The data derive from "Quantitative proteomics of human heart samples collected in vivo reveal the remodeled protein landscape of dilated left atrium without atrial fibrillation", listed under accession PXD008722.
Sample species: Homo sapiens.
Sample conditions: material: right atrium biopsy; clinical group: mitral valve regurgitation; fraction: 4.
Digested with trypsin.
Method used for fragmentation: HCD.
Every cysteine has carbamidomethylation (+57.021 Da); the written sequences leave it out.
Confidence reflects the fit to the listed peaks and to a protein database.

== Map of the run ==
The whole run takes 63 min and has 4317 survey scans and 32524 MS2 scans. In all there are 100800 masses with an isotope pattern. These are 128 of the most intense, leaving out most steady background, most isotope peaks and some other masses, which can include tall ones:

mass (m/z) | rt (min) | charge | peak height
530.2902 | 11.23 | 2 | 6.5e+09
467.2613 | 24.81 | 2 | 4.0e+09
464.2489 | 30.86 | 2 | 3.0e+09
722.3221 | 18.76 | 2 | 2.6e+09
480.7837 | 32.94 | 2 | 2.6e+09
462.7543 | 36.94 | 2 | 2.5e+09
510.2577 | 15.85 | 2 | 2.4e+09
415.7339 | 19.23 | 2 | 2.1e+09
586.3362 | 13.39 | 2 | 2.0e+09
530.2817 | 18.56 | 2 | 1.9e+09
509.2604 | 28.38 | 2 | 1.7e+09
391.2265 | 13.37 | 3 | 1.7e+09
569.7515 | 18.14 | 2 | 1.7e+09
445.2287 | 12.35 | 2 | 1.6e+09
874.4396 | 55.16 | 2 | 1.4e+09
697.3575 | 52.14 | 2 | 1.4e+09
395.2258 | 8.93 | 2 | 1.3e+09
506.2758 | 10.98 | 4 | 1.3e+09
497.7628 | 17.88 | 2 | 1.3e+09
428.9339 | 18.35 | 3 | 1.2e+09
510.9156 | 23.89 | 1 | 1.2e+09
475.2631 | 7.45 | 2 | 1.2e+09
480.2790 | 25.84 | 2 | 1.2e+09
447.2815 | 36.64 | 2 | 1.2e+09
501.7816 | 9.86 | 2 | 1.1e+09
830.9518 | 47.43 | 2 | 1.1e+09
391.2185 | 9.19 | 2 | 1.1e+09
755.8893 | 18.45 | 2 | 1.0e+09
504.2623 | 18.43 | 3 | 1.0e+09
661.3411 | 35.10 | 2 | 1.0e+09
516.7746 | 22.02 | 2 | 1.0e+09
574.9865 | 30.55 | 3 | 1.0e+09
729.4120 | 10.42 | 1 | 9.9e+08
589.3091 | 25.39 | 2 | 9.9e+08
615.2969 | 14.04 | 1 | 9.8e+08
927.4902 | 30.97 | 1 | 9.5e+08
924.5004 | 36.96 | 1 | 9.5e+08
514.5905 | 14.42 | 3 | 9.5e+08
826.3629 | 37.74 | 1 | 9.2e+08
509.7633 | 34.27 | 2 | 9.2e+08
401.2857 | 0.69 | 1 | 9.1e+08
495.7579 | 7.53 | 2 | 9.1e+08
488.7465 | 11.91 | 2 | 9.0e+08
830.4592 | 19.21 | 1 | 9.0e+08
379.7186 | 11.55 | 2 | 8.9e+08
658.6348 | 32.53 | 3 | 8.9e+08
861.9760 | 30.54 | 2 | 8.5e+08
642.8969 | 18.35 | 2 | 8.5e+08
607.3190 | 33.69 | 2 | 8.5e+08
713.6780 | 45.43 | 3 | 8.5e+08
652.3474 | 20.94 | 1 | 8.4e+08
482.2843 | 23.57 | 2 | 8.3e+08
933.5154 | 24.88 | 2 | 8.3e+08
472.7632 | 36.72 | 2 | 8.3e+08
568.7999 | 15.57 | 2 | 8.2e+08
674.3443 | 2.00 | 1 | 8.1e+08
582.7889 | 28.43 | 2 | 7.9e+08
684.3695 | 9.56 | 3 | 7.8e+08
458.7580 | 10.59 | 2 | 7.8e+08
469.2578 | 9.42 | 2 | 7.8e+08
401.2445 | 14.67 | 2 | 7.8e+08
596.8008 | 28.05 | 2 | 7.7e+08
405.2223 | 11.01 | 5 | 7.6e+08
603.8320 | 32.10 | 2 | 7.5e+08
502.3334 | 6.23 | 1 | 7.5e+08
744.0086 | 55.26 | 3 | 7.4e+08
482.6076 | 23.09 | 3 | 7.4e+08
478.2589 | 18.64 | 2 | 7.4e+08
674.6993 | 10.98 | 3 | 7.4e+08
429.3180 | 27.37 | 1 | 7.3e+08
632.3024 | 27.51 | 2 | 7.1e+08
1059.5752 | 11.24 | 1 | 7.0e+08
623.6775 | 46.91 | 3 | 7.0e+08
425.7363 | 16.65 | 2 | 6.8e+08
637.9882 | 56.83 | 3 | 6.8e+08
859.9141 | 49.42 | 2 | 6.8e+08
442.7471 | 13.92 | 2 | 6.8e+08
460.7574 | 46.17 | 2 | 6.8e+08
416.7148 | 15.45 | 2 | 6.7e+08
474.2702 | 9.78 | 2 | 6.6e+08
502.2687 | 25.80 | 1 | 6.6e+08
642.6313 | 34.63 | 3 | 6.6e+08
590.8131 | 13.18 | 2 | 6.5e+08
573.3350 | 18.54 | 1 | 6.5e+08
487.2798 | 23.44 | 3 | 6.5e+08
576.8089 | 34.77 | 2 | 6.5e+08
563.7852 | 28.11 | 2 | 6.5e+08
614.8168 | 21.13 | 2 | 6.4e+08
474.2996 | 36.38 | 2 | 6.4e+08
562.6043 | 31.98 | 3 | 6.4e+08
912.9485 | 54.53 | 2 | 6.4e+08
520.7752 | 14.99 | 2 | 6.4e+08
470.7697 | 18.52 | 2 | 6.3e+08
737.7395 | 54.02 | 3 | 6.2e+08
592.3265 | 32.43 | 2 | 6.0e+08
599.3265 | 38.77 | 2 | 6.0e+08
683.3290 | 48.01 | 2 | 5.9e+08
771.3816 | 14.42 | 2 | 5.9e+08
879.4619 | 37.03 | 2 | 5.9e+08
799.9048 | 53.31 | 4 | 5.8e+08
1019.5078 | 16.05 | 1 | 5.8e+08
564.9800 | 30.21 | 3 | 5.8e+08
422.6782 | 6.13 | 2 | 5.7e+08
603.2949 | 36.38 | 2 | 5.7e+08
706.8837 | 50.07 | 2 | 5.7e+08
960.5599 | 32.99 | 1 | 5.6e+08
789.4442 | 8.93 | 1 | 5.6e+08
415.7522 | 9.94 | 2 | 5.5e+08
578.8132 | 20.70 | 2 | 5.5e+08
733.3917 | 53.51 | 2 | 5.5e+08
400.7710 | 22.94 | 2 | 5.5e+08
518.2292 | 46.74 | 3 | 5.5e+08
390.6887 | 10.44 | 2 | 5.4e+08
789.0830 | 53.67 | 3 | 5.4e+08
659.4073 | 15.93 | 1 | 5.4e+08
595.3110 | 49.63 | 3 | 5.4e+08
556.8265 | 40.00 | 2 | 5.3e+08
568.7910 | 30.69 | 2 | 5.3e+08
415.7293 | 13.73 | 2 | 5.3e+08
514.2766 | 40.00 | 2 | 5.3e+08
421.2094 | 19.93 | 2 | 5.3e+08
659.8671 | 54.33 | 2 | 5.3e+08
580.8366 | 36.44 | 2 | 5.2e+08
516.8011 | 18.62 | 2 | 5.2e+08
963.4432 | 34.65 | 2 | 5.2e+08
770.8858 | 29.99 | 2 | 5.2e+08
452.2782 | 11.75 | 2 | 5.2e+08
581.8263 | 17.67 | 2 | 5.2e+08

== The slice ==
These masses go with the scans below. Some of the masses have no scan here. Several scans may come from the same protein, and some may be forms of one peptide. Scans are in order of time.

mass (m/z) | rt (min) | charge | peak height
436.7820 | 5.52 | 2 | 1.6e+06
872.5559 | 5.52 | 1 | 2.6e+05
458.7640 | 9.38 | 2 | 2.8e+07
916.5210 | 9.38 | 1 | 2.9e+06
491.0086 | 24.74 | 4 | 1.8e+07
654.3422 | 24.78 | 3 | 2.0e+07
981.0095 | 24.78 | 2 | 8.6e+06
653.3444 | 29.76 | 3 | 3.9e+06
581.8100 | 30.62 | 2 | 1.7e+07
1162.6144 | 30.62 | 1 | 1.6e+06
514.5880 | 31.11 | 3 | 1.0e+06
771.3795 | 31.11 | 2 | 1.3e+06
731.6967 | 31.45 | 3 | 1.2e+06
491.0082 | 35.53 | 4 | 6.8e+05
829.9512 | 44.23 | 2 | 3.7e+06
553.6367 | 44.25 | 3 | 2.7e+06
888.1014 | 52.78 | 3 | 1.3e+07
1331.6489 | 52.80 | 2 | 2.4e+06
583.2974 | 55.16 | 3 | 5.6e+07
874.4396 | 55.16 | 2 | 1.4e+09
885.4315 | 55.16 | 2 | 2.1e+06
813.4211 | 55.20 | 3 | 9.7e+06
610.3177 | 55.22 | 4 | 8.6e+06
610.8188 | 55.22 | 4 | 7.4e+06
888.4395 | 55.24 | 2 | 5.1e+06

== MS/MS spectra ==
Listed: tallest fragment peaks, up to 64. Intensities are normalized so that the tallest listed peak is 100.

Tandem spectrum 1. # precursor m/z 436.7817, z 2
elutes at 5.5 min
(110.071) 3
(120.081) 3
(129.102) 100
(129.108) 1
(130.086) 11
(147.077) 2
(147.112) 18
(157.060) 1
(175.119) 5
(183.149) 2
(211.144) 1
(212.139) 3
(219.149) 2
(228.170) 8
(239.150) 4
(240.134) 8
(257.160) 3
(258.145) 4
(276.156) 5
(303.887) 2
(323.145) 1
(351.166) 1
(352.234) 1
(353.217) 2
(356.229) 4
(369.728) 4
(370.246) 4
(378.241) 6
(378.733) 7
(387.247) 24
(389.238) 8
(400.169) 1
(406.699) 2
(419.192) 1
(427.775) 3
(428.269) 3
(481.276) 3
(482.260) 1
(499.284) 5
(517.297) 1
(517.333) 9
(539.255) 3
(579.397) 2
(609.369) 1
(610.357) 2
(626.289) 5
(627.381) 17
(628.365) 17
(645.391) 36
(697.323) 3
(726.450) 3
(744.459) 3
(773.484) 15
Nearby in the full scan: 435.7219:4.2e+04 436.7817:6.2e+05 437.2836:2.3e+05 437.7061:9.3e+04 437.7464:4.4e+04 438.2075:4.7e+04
Interpretation: VKQKLEK
Confidence: near certain
Protein: Myosin-6 (MYH6, P13533) (or a close relative)
Interpreted peaks:
  129.102 y1-H2O
  130.086 y1-NH3
  147.112 y1
  211.144 b2-NH3
  228.170 b2
  257.160 int KQ
  258.145 y2-H2O
  276.156 y2
  356.229 b3
  370.246 int QKL
  378.241 y6-H2O^2+
  378.733 y6-NH3^2+
  387.247 y6^2+
  389.238 y3
  427.775 precursor-H2O^2+
  428.269 precursor-NH3^2+
  499.284 int QKLE
  517.333 y4
  579.397 b5-H2O
  627.381 y5-H2O
  628.365 y5-NH3
  645.391 y5
  726.450 b6
  773.484 y6

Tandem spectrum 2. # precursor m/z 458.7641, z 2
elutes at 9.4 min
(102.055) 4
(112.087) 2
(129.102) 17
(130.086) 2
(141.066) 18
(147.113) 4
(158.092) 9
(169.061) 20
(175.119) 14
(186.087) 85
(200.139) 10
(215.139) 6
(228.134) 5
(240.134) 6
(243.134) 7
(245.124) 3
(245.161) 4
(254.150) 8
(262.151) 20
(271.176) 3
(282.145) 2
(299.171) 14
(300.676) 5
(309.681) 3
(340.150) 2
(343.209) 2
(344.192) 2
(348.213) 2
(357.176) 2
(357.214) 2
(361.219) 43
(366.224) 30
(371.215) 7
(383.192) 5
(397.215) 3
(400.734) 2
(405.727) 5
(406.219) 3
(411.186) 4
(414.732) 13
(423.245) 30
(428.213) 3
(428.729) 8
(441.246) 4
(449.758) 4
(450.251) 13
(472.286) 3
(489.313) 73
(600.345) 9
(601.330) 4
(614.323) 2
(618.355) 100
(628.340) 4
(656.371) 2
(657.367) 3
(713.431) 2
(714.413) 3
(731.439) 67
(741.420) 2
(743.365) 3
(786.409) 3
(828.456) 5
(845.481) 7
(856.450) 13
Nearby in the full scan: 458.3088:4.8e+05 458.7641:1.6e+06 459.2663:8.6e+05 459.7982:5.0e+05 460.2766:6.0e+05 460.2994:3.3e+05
Interpretation: ANLEKVSR
Confidence: near certain
Protein: Myosin-6 (MYH6, P13533)
Interpreted peaks:
  102.055 Imm-E
  112.087 Imm-R-NH3
  158.092 a2
  169.061 b2-NH3
  175.119 y1
  186.087 b2
  200.139 int NL-CO
  215.139 int LE-CO
  228.134 int NL
  243.134 int LE
  245.124 y2-NH3
  245.161 y4^2+
  262.151 y2
  271.176 a3
  282.145 b3-NH3
  299.171 b3
  300.676 y5-H2O^2+
  309.681 y5^2+
  343.209 y3-H2O
  344.192 y3-NH3
  357.176 int NLE
  357.214 y6-H2O^2+
  361.219 y3
  366.224 y6^2+
  411.186 b4-NH3
  414.732 y7-NH3^2+
  423.245 y7^2+
  428.213 b4
  449.758 precursor-H2O^2+
  450.251 precursor-NH3^2+
  472.286 y4-NH3
  489.313 y4
  600.345 y5-H2O
  601.330 y5-NH3
  618.355 y5
  713.431 y6-H2O
  714.413 y6-NH3
  731.439 y6
  828.456 y7-NH3
  845.481 y7

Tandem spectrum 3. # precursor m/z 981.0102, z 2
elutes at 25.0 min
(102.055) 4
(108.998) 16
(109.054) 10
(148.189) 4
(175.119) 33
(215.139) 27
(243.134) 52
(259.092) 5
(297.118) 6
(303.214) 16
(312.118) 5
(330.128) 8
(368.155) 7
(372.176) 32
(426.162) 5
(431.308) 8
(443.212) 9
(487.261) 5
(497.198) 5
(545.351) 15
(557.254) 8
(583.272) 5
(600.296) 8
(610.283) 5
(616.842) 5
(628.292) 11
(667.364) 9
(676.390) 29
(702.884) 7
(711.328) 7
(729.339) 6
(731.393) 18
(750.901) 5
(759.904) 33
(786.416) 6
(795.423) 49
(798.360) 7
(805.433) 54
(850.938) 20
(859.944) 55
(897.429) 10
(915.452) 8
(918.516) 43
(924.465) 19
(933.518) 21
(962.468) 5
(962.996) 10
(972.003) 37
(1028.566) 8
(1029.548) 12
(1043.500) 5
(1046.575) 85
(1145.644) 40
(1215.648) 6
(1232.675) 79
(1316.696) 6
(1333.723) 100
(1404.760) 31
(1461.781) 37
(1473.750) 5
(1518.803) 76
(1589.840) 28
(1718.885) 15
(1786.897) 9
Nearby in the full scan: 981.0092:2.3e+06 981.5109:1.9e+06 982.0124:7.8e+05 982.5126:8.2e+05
Interpretation: LEEAGGATSVQIEMNKKR
Confidence: near certain
Protein: Myosin-6 (MYH6, P13533) (or a close relative)
Interpreted peaks:
  102.055 Imm-E
  175.119 y1
  215.139 a2
  243.134 b2
  259.092 int EE
  303.214 y2
  312.118 int EEA-H2O
  330.128 int EEA
  372.176 b3
  431.308 y3
  443.212 b4
  545.351 y4
  557.254 b6
  600.296 a7
  610.283 b7-H2O
  616.842 y10^2+
  628.292 b7
  667.364 y11^2+
  676.390 y5
  702.884 y12^2+
  711.328 b8-H2O
  729.339 b8
  731.393 y13^2+
  750.901 y14-H2O^2+
  759.904 y14^2+
  786.416 y15-H2O^2+
  795.423 y15^2+
  798.360 b9-H2O
  805.433 y6
  850.938 y16-H2O^2+
  859.944 y16^2+
  897.429 b10-H2O
  918.516 y7
  924.465 y17^2+
  972.003 precursor-H2O^2+
  1028.566 y8-H2O
  1029.548 y8-NH3
  1043.500 b11
  1046.575 y8
  1145.644 y9
  1215.648 y10-NH3
  1232.675 y10
  1316.696 y11-NH3
  1333.723 y11
  1404.760 y12
  1461.781 y13
  1518.803 y14
  1589.840 y15
  1718.885 y16
  1786.897 b17

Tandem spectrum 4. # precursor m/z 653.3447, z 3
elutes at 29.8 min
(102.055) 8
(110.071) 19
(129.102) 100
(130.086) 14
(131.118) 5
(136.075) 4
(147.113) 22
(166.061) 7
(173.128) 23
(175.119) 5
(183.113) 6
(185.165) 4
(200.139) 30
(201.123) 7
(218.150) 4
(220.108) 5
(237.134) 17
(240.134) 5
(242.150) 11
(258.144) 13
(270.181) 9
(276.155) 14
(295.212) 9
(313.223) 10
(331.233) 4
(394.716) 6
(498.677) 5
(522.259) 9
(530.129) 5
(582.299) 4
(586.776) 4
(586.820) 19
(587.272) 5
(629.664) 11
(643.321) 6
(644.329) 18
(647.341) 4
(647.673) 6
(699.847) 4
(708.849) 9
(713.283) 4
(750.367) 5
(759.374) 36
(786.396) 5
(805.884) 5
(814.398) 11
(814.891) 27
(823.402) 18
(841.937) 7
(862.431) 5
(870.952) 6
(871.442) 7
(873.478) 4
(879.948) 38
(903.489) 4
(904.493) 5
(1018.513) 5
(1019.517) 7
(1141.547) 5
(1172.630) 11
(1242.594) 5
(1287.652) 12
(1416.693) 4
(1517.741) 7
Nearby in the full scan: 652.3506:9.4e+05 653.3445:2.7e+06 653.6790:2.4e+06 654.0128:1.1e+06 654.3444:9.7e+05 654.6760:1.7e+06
Interpretation: AKLQTEN[Deamidated]GELARQLEEK
Confidence: near certain
Protein: Myosin-6 (MYH6, P13533)
Interpreted peaks:
  102.055 Imm-E
  129.102 y1-H2O
  130.086 y1-NH3
  147.113 y1
  183.113 b2-NH3
  200.139 b2
  242.150 int LQ
  258.144 y2-H2O
  276.155 y2
  295.212 b3-H2O
  313.223 b3
  586.820 y10^2+
  629.664 y16^3+
  644.329 y11^2+
  647.341 precursor-H2O^3+
  647.673 precursor-NH3^3+
  699.847 y12-H2O^2+
  708.849 y12^2+
  750.367 y13-H2O^2+
  759.374 y13^2+
  786.396 b7
  814.398 y14-H2O^2+
  814.891 y14-NH3^2+
  823.402 y14^2+
  841.937 b15^2+
  873.478 y7
  879.948 y15^2+
  1172.630 y10
  1287.652 y11
  1416.693 y12
  1517.741 y13

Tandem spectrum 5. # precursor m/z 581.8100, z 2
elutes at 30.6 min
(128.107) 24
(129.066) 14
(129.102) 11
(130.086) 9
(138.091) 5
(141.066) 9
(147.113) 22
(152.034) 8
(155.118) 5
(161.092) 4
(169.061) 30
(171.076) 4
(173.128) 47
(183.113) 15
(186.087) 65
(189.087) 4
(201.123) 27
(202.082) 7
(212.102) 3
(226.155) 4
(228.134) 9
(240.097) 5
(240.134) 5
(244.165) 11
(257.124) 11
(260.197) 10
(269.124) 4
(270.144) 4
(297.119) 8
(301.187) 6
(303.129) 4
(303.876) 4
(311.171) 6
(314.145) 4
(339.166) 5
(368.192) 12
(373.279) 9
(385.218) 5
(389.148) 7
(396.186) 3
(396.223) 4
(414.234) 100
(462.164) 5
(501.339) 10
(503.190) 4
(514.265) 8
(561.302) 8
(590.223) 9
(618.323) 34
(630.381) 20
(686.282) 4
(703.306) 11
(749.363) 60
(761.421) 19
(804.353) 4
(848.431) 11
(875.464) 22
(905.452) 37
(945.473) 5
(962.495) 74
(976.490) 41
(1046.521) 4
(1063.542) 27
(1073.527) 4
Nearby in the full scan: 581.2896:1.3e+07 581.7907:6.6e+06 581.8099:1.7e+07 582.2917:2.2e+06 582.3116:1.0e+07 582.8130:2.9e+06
Interpretation: VTSNMEQIIK
Confidence: near certain
Protein: Myosin-6 (MYH6, P13533) (or a close relative)
Interpreted peaks:
  129.102 y1-H2O
  130.086 y1-NH3
  147.113 y1
  173.128 a2
  183.113 b2-H2O
  201.123 b2
  260.197 y2
  270.144 b3-H2O
  303.129 int TSN
  373.279 y3
  389.148 int MEQ
  462.164 int SNME
  501.339 y4
  503.190 int NMEQ
  630.381 y5
  761.421 y6
  875.464 y7
  945.473 y8-NH3
  962.495 y8
  1046.521 y9-NH3
  1063.542 y9

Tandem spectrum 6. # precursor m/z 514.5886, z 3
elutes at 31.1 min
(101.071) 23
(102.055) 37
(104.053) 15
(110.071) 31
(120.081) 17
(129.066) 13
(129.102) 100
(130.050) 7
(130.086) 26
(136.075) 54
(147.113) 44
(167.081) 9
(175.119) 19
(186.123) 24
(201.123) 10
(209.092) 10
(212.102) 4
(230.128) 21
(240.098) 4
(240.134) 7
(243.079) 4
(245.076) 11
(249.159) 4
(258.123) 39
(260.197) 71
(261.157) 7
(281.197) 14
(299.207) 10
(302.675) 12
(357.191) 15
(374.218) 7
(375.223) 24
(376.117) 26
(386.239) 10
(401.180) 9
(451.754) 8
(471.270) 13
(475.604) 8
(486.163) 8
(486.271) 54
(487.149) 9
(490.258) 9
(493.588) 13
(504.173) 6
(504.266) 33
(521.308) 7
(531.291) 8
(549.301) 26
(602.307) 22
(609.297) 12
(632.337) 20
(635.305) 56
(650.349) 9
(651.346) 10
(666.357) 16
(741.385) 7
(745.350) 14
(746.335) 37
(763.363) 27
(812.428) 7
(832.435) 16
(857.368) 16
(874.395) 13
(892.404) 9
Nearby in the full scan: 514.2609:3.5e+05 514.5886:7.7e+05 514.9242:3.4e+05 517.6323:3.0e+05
Interpretation: GKLSYTQ[Deamidated]QMEDLK
Confidence: near certain
Protein: Myosin-6 (MYH6, P13533)
Interpreted peaks:
  101.071 Imm-Q
  102.055 Imm-E
  104.053 Imm-M
  129.102 y1-H2O
  130.086 y1-NH3
  136.075 Imm-Y
  147.113 y1
  186.123 b2
  201.123 int LS
  245.076 int ED
  260.197 y2
  281.197 b3-H2O
  299.207 b3
  375.223 y3
  376.117 int MED
  386.239 b4
  504.173 int QMED
  504.266 y4
  521.308 a5
  531.291 b5-H2O
  549.301 b5
  632.337 b6-H2O
  635.305 y5
  650.349 b6
  745.350 y6-H2O
  746.335 y6-NH3
  763.363 y6
  874.395 y7-H2O
  892.404 y7

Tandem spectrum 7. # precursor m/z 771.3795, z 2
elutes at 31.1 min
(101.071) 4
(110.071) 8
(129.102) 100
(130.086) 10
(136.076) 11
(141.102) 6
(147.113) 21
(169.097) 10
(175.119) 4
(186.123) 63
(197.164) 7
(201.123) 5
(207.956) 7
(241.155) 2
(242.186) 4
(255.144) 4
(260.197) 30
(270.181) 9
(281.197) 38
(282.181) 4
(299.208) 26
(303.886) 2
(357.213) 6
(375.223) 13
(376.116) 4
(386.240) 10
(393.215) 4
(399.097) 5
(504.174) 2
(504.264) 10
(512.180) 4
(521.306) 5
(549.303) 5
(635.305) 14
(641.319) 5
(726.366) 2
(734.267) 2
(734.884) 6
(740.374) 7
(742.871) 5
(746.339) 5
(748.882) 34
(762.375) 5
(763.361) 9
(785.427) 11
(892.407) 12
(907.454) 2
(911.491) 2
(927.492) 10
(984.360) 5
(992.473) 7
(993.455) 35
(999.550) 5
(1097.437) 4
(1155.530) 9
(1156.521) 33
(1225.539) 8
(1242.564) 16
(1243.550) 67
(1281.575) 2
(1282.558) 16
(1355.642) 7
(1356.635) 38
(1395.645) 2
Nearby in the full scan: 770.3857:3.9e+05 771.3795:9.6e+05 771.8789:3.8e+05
The same neutral mass as scan 6, in a different charge state and at about the same time. Recurring here: that scan's b5, y1, y2, y3, y4, y5, y6 and y7.
Interpretation: GKLSYTQ[Deamidated]QMEDLK
Confidence: very likely
Protein: Myosin-6 (MYH6, P13533)
Interpreted peaks:
  101.071 Imm-Q
  129.102 y1-H2O
  130.086 y1-NH3
  136.076 Imm-Y
  147.113 y1
  169.097 b2-NH3
  186.123 b2
  201.123 int LS
  242.186 y2-H2O
  260.197 y2
  281.197 b3-H2O
  282.181 b3-NH3
  299.208 b3
  357.213 y3-H2O
  375.223 y3
  376.116 int MED
  386.240 b4
  504.174 int QMED
  504.264 y4
  521.306 a5
  549.303 b5
  635.305 y5
  742.871 y12^2+
  746.339 y6-NH3
  762.375 precursor-H2O^2+
  763.361 y6
  892.407 y7
  907.454 b8
  993.455 y8
  1156.521 y9
  1225.539 y10-H2O
  1243.550 y10
  1282.558 b11
  1356.635 y11
  1395.645 b12

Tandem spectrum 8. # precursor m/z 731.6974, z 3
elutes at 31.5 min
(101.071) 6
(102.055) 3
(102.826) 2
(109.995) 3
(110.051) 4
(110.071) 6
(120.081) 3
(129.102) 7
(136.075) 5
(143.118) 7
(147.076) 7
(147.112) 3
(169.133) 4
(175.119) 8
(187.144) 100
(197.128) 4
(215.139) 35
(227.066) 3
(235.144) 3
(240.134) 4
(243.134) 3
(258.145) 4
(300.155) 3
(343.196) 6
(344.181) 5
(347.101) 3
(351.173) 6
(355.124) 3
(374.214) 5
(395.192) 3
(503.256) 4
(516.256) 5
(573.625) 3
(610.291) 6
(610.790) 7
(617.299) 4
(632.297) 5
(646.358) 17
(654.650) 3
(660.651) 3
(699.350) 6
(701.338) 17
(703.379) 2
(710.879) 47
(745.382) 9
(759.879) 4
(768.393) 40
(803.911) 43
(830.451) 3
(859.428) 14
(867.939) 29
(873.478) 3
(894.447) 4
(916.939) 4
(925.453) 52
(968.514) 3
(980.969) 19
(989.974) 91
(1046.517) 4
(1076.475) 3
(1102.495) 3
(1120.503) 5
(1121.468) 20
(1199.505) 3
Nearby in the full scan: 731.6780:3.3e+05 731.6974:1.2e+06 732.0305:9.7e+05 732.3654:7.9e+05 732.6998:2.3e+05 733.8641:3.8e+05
Interpretation: TLEDQAN[Deamidated]EYRVKLEEAQR
Confidence: near certain
Protein: Myosin-6 (MYH6, P13533)
Interpreted peaks:
  101.071 Imm-Q
  102.055 Imm-E
  136.075 Imm-Y
  175.119 y1
  187.144 a2
  197.128 b2-H2O
  215.139 b2
  243.134 int LE
  344.181 b3
  374.214 y3
  503.256 y4
  632.297 y5
  646.358 y10^2+
  710.879 y11^2+
  745.382 y6
  759.879 y12-NH3^2+
  768.393 y12^2+
  803.911 y13^2+
  859.428 y14-NH3^2+
  867.939 y14^2+
  873.478 y7
  916.939 y15-NH3^2+
  925.453 y15^2+
  980.969 y16-H2O^2+
  989.974 y16^2+
  1046.517 y17^2+

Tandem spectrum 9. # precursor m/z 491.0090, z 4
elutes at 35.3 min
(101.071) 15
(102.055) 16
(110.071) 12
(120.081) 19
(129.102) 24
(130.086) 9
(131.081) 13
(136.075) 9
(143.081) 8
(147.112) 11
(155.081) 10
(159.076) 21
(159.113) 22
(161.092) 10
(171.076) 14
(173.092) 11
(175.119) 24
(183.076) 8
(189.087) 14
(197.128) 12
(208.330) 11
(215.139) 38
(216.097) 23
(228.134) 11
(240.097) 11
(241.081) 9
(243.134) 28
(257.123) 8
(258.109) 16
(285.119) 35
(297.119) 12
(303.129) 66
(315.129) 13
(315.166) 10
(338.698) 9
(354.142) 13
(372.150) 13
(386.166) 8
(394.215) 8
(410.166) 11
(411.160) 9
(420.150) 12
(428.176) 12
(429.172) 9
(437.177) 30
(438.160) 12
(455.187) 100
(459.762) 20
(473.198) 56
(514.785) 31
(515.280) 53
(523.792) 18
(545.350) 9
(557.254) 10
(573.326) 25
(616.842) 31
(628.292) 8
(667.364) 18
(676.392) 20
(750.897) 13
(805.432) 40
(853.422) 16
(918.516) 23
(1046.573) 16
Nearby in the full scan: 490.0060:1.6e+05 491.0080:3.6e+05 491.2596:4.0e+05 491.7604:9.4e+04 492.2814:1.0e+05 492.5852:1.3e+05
Same neutral mass as scan 3, in a different charge state, but 10 min later. Shared peaks include that scan's y1, y4, y5, y6, y7, y8, y10^2+ and y11^2+.
Interpretation: LEEAGGATSVQIEMNKKR
Confidence: near certain
Protein: Myosin-6 (MYH6, P13533) (or a close relative)
Interpreted peaks:
  101.071 Imm-Q
  102.055 Imm-E
  175.119 y1
  215.139 a2
  240.097 int EAG-H2O
  243.134 b2
  257.123 int AGGA
  258.109 int EAG
  315.129 int EAGG
  315.166 int SVQ
  338.698 y5^2+
  394.215 y6-H2O^2+
  459.762 y7^2+
  514.785 y8-H2O^2+
  515.280 y8-NH3^2+
  523.792 y8^2+
  545.350 y4
  557.254 b6
  573.326 y9^2+
  616.842 y10^2+
  628.292 b7
  667.364 y11^2+
  676.392 y5
  750.897 y14-H2O^2+
  805.432 y6
  918.516 y7
  1046.573 y8

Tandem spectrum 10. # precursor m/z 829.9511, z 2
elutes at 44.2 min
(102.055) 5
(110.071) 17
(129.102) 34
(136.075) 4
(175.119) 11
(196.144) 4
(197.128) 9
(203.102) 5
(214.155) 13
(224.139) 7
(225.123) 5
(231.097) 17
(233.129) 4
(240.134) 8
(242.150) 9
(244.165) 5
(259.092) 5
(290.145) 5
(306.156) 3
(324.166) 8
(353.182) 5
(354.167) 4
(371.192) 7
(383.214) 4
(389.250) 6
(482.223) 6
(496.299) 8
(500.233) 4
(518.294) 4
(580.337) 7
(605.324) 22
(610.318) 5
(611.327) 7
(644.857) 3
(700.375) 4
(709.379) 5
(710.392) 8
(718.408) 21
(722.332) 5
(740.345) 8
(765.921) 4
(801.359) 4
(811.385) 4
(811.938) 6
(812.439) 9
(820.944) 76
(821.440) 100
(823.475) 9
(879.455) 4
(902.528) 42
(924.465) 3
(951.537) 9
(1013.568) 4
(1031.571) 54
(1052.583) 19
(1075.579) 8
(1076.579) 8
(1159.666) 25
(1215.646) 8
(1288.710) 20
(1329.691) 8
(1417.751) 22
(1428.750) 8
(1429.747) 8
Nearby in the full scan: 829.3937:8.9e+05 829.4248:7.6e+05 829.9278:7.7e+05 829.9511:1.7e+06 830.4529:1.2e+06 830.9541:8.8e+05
Interpretation: QLEEKEALISQ[Deamidated]LTR
Confidence: near certain
Protein: Myosin-6 (MYH6, P13533)
Interpreted peaks:
  102.055 Imm-E
  175.119 y1
  214.155 a2
  224.139 b2-H2O
  225.123 b2-NH3
  231.097 int EE-CO
  242.150 b2
  259.092 int EE
  353.182 b3-H2O
  354.167 b3-NH3
  371.192 b3
  389.250 y3
  482.223 b4-H2O
  500.233 b4
  518.294 y4
  580.337 y10^2+
  605.324 y5
  610.318 b5-H2O
  644.857 y11^2+
  700.375 y12-H2O^2+
  709.379 y12^2+
  718.408 y6
  740.345 b6-NH3
  765.921 y13^2+
  811.385 b7-NH3
  820.944 precursor-H2O^2+
  821.440 precursor-NH3^2+
  902.528 y8
  924.465 b8-NH3
  1013.568 y9-H2O
  1031.571 y9
  1159.666 y10
  1288.710 y11
  1417.751 y12

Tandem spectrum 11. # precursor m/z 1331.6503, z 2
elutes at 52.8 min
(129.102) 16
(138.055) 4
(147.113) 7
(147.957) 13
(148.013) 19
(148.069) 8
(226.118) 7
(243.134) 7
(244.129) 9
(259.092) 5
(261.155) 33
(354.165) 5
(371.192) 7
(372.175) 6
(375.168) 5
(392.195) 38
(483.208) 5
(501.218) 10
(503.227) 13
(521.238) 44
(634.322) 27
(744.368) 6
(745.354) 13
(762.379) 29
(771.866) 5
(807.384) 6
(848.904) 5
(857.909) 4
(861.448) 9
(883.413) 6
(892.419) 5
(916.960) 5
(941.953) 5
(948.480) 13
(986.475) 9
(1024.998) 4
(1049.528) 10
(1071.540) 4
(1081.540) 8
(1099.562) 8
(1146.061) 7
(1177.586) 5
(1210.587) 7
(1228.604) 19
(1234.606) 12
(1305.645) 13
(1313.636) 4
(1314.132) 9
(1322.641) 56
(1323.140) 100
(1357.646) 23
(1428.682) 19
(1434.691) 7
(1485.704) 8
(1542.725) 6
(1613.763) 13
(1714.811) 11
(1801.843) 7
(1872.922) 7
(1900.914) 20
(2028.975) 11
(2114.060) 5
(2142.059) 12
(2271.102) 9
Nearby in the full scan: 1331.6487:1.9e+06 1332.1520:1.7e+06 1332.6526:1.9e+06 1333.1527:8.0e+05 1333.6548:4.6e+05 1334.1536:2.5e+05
Interpretation: ELEEISERLEEAGGATSVQIEMNK
Confidence: near certain
Protein: Myosin-6 (MYH6, P13533) (or a close relative)
Interpreted peaks:
  129.102 y1-H2O
  147.113 y1
  243.134 b2
  244.129 y2-NH3
  259.092 int EE
  261.155 y2
  354.165 b3-H2O
  371.192 int QIE
  372.175 b3
  375.168 y3-NH3
  392.195 y3
  483.208 b4-H2O
  501.218 b4
  503.227 y4-H2O
  521.238 y4
  634.322 y5
  744.368 y6-H2O
  745.354 y6-NH3
  762.379 y6
  771.866 b14^2+
  807.384 b15^2+
  848.904 b16-H2O^2+
  857.909 b16^2+
  861.448 y7
  892.419 b17-H2O^2+
  916.960 y17^2+
  941.953 b18-H2O^2+
  948.480 y8
  986.475 b8
  1024.998 y19^2+
  1049.528 y9
  1071.540 b20^2+
  1081.540 y20^2+
  1099.562 b9
  1146.061 y21^2+
  1177.586 y11
  1210.587 y22^2+
  1228.604 b10
  1234.606 y12
  1305.645 y13
  1322.641 precursor-H2O^2+
  1323.140 precursor-NH3^2+
  1357.646 b11
  1428.682 b12
  1434.691 y14
  1485.704 b13
  1542.725 b14
  1613.763 b15
  1714.811 b16
  1801.843 b17
  1872.922 a18
  1900.914 b18
  2028.975 b19
  2114.060 a20
  2142.059 b20
  2271.102 b21

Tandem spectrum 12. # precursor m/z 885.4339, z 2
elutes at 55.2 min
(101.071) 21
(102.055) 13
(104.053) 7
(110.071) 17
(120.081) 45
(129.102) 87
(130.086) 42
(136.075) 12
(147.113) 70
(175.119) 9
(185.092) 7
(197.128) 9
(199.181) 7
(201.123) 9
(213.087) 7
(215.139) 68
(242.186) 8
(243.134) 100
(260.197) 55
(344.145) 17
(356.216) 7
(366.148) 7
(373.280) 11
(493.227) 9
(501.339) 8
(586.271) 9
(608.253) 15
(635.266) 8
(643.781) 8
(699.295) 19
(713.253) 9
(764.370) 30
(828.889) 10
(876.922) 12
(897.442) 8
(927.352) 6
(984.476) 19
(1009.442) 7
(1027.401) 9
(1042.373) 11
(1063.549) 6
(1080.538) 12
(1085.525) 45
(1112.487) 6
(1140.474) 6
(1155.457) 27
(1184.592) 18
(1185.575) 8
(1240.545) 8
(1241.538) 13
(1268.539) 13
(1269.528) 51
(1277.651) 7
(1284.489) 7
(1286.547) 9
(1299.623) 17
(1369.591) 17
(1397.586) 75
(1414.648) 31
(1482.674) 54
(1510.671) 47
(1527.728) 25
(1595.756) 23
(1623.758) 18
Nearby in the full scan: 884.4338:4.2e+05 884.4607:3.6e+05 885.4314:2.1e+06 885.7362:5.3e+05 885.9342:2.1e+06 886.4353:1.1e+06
Interpretation: no peptide assigned

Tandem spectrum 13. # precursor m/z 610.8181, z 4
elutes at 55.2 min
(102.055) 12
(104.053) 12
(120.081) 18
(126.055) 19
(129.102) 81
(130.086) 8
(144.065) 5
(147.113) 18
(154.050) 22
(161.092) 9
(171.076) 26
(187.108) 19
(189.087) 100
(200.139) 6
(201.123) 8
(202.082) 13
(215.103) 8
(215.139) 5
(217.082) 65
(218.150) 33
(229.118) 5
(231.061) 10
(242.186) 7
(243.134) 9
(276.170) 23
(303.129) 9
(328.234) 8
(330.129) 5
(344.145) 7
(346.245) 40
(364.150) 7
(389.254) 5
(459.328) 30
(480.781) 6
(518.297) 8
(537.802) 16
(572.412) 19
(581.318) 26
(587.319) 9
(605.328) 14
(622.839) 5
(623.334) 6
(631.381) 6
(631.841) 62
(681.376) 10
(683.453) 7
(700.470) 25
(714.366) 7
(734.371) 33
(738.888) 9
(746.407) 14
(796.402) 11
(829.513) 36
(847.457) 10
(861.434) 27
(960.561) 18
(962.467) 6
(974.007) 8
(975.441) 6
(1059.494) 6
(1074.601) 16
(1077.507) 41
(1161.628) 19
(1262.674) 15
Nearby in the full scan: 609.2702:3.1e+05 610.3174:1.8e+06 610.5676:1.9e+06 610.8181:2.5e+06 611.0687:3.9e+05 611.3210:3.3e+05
Interpretation: SEFKLELDDVTSNMEQIIKAK isolated at M+2
Confidence: near certain
Protein: Myosin-6 (MYH6, P13533) (or a close relative)
Interpreted peaks:
  102.055 Imm-E
  104.053 Imm-M
  120.081 Imm-F
  129.102 y1-H2O
  130.086 y1-NH3
  147.113 y1
  187.108 int DV-CO
  189.087 a2
  200.139 y2-H2O
  201.123 y2-NH3
  202.082 int SN
  215.103 int DV
  215.139 int LE-CO
  217.082 b2
  218.150 y2
  229.118 int LD
  231.061 int DD
  242.186 int KL
  243.134 int LE
  276.170 int FK
  303.129 int TSN
  328.234 y3-H2O
  330.129 int DDV
  344.145 int LDD
  346.245 y3
  364.150 b3
  389.254 int FKL
  459.328 y4
  480.781 y8^2+
  518.297 int EFKL
  537.802 y9^2+
  572.412 y5
  581.318 y10^2+
  587.319 b5-H2O
  605.328 b5
  622.839 y11-H2O^2+
  623.334 y11-NH3^2+
  631.841 y11^2+
  681.376 y12^2+
  700.470 y6
  734.371 b6
  738.888 y13^2+
  796.402 y14^2+
  829.513 y7
  847.457 b7
  960.561 y8
  974.007 y17^2+
  1059.494 b9-H2O
  1074.601 y9
  1077.507 b9
  1161.628 y10
  1262.674 y11

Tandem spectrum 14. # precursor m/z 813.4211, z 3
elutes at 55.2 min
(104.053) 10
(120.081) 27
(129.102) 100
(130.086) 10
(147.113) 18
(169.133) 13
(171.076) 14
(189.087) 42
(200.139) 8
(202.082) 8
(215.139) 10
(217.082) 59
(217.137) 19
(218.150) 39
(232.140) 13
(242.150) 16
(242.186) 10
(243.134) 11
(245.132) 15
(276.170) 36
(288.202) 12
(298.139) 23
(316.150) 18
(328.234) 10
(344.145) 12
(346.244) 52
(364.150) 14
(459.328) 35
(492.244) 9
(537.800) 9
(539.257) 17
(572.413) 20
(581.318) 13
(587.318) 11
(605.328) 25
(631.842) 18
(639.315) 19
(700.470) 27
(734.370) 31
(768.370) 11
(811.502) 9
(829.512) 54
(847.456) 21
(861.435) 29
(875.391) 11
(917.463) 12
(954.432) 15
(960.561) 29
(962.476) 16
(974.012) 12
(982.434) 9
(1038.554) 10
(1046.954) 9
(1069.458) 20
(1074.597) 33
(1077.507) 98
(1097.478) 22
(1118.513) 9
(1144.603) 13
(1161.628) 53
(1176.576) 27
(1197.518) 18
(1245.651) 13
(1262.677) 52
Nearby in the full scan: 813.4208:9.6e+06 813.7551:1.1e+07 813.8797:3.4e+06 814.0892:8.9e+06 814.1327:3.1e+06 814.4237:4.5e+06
Interpretation: SEFKLELDDVTSNMEQIIKAK
Confidence: near certain
Protein: Myosin-6 (MYH6, P13533) (or a close relative)
Interpreted peaks:
  104.053 Imm-M
  120.081 Imm-F
  129.102 y1-H2O
  130.086 y1-NH3
  147.113 y1
  189.087 a2
  200.139 y2-H2O
  202.082 int SN
  215.139 int LE-CO
  217.082 b2
  218.150 y2
  242.150 int QI
  242.186 int KL
  243.134 int LE
  276.170 int FK
  298.139 int DVT-H2O
  316.150 int DVT
  328.234 y3-H2O
  344.145 int LDD
  346.244 y3
  364.150 b3
  459.328 y4
  492.244 b4
  537.800 y9^2+
  539.257 b9^2+
  572.413 y5
  581.318 y10^2+
  587.318 b5-H2O
  605.328 b5
  631.842 y11^2+
  639.315 b11^2+
  700.470 y6
  734.370 b6
  811.502 y7-H2O
  829.512 y7
  847.456 b7
  917.463 y16^2+
  960.561 y8
  962.476 b8
  974.012 y17^2+
  1074.597 y9
  1077.507 b9
  1144.603 y10-NH3
  1161.628 y10
  1176.576 b10
  1245.651 y11-NH3
  1262.677 y11

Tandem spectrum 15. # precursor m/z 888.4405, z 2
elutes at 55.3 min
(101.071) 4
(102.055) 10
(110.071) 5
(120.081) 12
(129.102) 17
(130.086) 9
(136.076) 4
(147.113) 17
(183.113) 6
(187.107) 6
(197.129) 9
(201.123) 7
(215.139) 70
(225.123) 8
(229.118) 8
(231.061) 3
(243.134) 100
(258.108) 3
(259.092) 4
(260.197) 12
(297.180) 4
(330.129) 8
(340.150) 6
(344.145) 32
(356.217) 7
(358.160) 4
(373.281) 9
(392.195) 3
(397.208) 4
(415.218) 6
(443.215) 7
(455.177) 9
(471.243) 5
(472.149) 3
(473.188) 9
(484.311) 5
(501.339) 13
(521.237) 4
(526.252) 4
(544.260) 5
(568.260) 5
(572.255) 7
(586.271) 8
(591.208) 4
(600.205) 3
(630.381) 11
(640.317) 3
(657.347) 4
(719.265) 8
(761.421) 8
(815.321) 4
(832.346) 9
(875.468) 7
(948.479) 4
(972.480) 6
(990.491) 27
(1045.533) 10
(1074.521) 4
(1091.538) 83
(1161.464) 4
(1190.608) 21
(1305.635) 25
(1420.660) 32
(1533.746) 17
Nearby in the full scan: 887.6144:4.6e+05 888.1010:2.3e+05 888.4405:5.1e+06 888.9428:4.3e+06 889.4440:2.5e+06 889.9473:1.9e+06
Relative to scan 5, this peptide measures about 613.26 Da heavier. The peaks in common include scan 5's y1, y2, y3, y4, y5, y6 and y7.
Interpretation: LELDDVTS[Formyl]NMEQIIK
Confidence: very likely
Protein: Myosin-6 (MYH6, P13533) (or a close relative)
Interpreted peaks:
  101.071 Imm-Q
  102.055 Imm-E
  129.102 y1-H2O
  130.086 y1-NH3
  147.113 y1
  183.113 int VT-H2O
  201.123 int VT
  215.139 a2
  225.123 b2-H2O
  229.118 int LD
  231.061 int DD
  243.134 b2
  258.108 int EQ
  260.197 y2
  330.129 int DDV
  340.150 int ELD-H2O
  344.145 int LDD
  356.217 b3
  358.160 int ELD
  373.281 y3
  443.215 int LDDV
  471.243 b4
  473.188 int ELDD
  484.311 y4-NH3
  501.339 y4
  568.260 b5-H2O
  586.271 b5
  630.381 y5
  761.421 y6
  875.468 y7
  972.480 y8-H2O
  990.491 y8
  1074.521 y9-NH3
  1091.538 y9
  1190.608 y10
  1305.635 y11
  1420.660 y12
  1533.746 y13

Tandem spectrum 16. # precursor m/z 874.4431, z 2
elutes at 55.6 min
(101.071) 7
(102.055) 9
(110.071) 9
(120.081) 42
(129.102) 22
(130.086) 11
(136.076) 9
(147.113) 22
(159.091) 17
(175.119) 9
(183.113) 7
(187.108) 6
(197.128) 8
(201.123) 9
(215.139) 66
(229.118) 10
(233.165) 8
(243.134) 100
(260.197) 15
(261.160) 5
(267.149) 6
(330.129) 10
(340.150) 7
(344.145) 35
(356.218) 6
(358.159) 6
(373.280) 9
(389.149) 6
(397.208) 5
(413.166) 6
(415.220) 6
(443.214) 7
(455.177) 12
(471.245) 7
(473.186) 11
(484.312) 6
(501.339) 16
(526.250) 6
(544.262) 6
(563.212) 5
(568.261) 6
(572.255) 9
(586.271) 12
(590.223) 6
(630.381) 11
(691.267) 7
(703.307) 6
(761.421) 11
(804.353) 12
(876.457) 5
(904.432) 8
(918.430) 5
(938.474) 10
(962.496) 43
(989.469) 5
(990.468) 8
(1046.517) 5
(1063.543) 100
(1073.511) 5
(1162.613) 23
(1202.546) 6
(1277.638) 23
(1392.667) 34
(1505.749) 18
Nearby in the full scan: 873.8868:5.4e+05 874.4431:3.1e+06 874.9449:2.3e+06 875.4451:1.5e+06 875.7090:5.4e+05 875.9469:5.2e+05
Against scan 15, this peptide measures about 27.99 Da lighter. Shared peaks include scan 15's b4, b5, y1, y2, y3, y4, y5 and y6. Shifted by that mass: scan 15's y8 to 962.496, y9 to 1063.543, y10 to 1162.613, y11 to 1277.638, y12 to 1392.667.
Interpretation: LELDDVTSNMEQIIK
Confidence: near certain
Protein: Myosin-6 (MYH6, P13533) (or a close relative)
Interpreted peaks:
  101.071 Imm-Q
  102.055 Imm-E
  129.102 y1-H2O
  130.086 y1-NH3
  147.113 y1
  183.113 int VT-H2O
  201.123 int VT
  215.139 a2
  229.118 int LD
  243.134 b2
  260.197 y2
  330.129 int DDV
  340.150 int ELD-H2O
  344.145 int LDD
  356.218 b3
  358.159 int ELD
  373.280 y3
  389.149 int MEQ
  443.214 int LDDV
  471.245 b4
  473.186 int ELDD
  484.312 y4-NH3
  501.339 y4
  568.261 b5-H2O
  586.271 b5
  630.381 y5
  761.421 y6
  962.496 y8
  1046.517 y9-NH3
  1063.543 y9
  1162.613 y10
  1277.638 y11
  1392.667 y12
  1505.749 y13

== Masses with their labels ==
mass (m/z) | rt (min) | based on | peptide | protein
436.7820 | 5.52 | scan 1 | VKQKLEK | MYH6 (or a close relative)
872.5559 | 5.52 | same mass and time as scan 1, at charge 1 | VKQKLEK | MYH6 (or a close relative)
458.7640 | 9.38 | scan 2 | ANLEKVSR | MYH6
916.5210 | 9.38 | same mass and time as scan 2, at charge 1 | ANLEKVSR | MYH6
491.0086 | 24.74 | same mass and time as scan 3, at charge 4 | LEEAGGATSVQIEMNKKR | MYH6 (or a close relative)
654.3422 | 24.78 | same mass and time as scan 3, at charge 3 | LEEAGGATSVQIEMNKKR | MYH6 (or a close relative)
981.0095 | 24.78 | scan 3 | LEEAGGATSVQIEMNKKR | MYH6 (or a close relative)
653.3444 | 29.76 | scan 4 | AKLQTEN[Deamidated]GELARQLEEK | MYH6
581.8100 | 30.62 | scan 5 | VTSNMEQIIK | MYH6 (or a close relative)
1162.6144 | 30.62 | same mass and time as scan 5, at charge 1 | VTSNMEQIIK | MYH6 (or a close relative)
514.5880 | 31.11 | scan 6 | GKLSYTQ[Deamidated]QMEDLK | MYH6
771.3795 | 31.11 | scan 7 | GKLSYTQ[Deamidated]QMEDLK | MYH6
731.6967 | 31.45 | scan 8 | TLEDQAN[Deamidated]EYRVKLEEAQR | MYH6
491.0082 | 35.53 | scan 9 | LEEAGGATSVQIEMNKKR | MYH6 (or a close relative)
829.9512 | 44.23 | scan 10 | QLEEKEALISQ[Deamidated]LTR | MYH6
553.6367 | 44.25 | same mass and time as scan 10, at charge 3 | QLEEKEALISQ[Deamidated]LTR | MYH6
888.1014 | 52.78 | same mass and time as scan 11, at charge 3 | ELEEISERLEEAGGATSVQIEMNK | MYH6 (or a close relative)
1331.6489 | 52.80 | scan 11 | ELEEISERLEEAGGATSVQIEMNK | MYH6 (or a close relative)
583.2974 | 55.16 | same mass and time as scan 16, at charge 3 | LELDDVTSNMEQIIK | MYH6 (or a close relative)
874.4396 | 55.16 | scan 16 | LELDDVTSNMEQIIK | MYH6 (or a close relative)
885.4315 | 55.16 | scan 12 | unlabelled | -
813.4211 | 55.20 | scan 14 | SEFKLELDDVTSNMEQIIKAK | MYH6 (or a close relative)
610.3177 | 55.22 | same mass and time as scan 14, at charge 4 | SEFKLELDDVTSNMEQIIKAK | MYH6 (or a close relative)
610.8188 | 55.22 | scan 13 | SEFKLELDDVTSNMEQIIKAK isolated at M+2 | MYH6 (or a close relative)
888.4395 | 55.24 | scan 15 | LELDDVTS[Formyl]NMEQIIK | MYH6 (or a close relative)

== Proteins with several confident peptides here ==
- Scans 1, 2, 3, 4, 5, 6, 7, 8, 9, 10, 11, 13, 14, 15 and 16: 11 peptides of Myosin-6 (MYH6, P13533). These scans cover residues 1144-1169, 1215-1221, 1224-1270 and 1280-1318 of its 1939 residues. 6 of the peptides could also come from a close relative.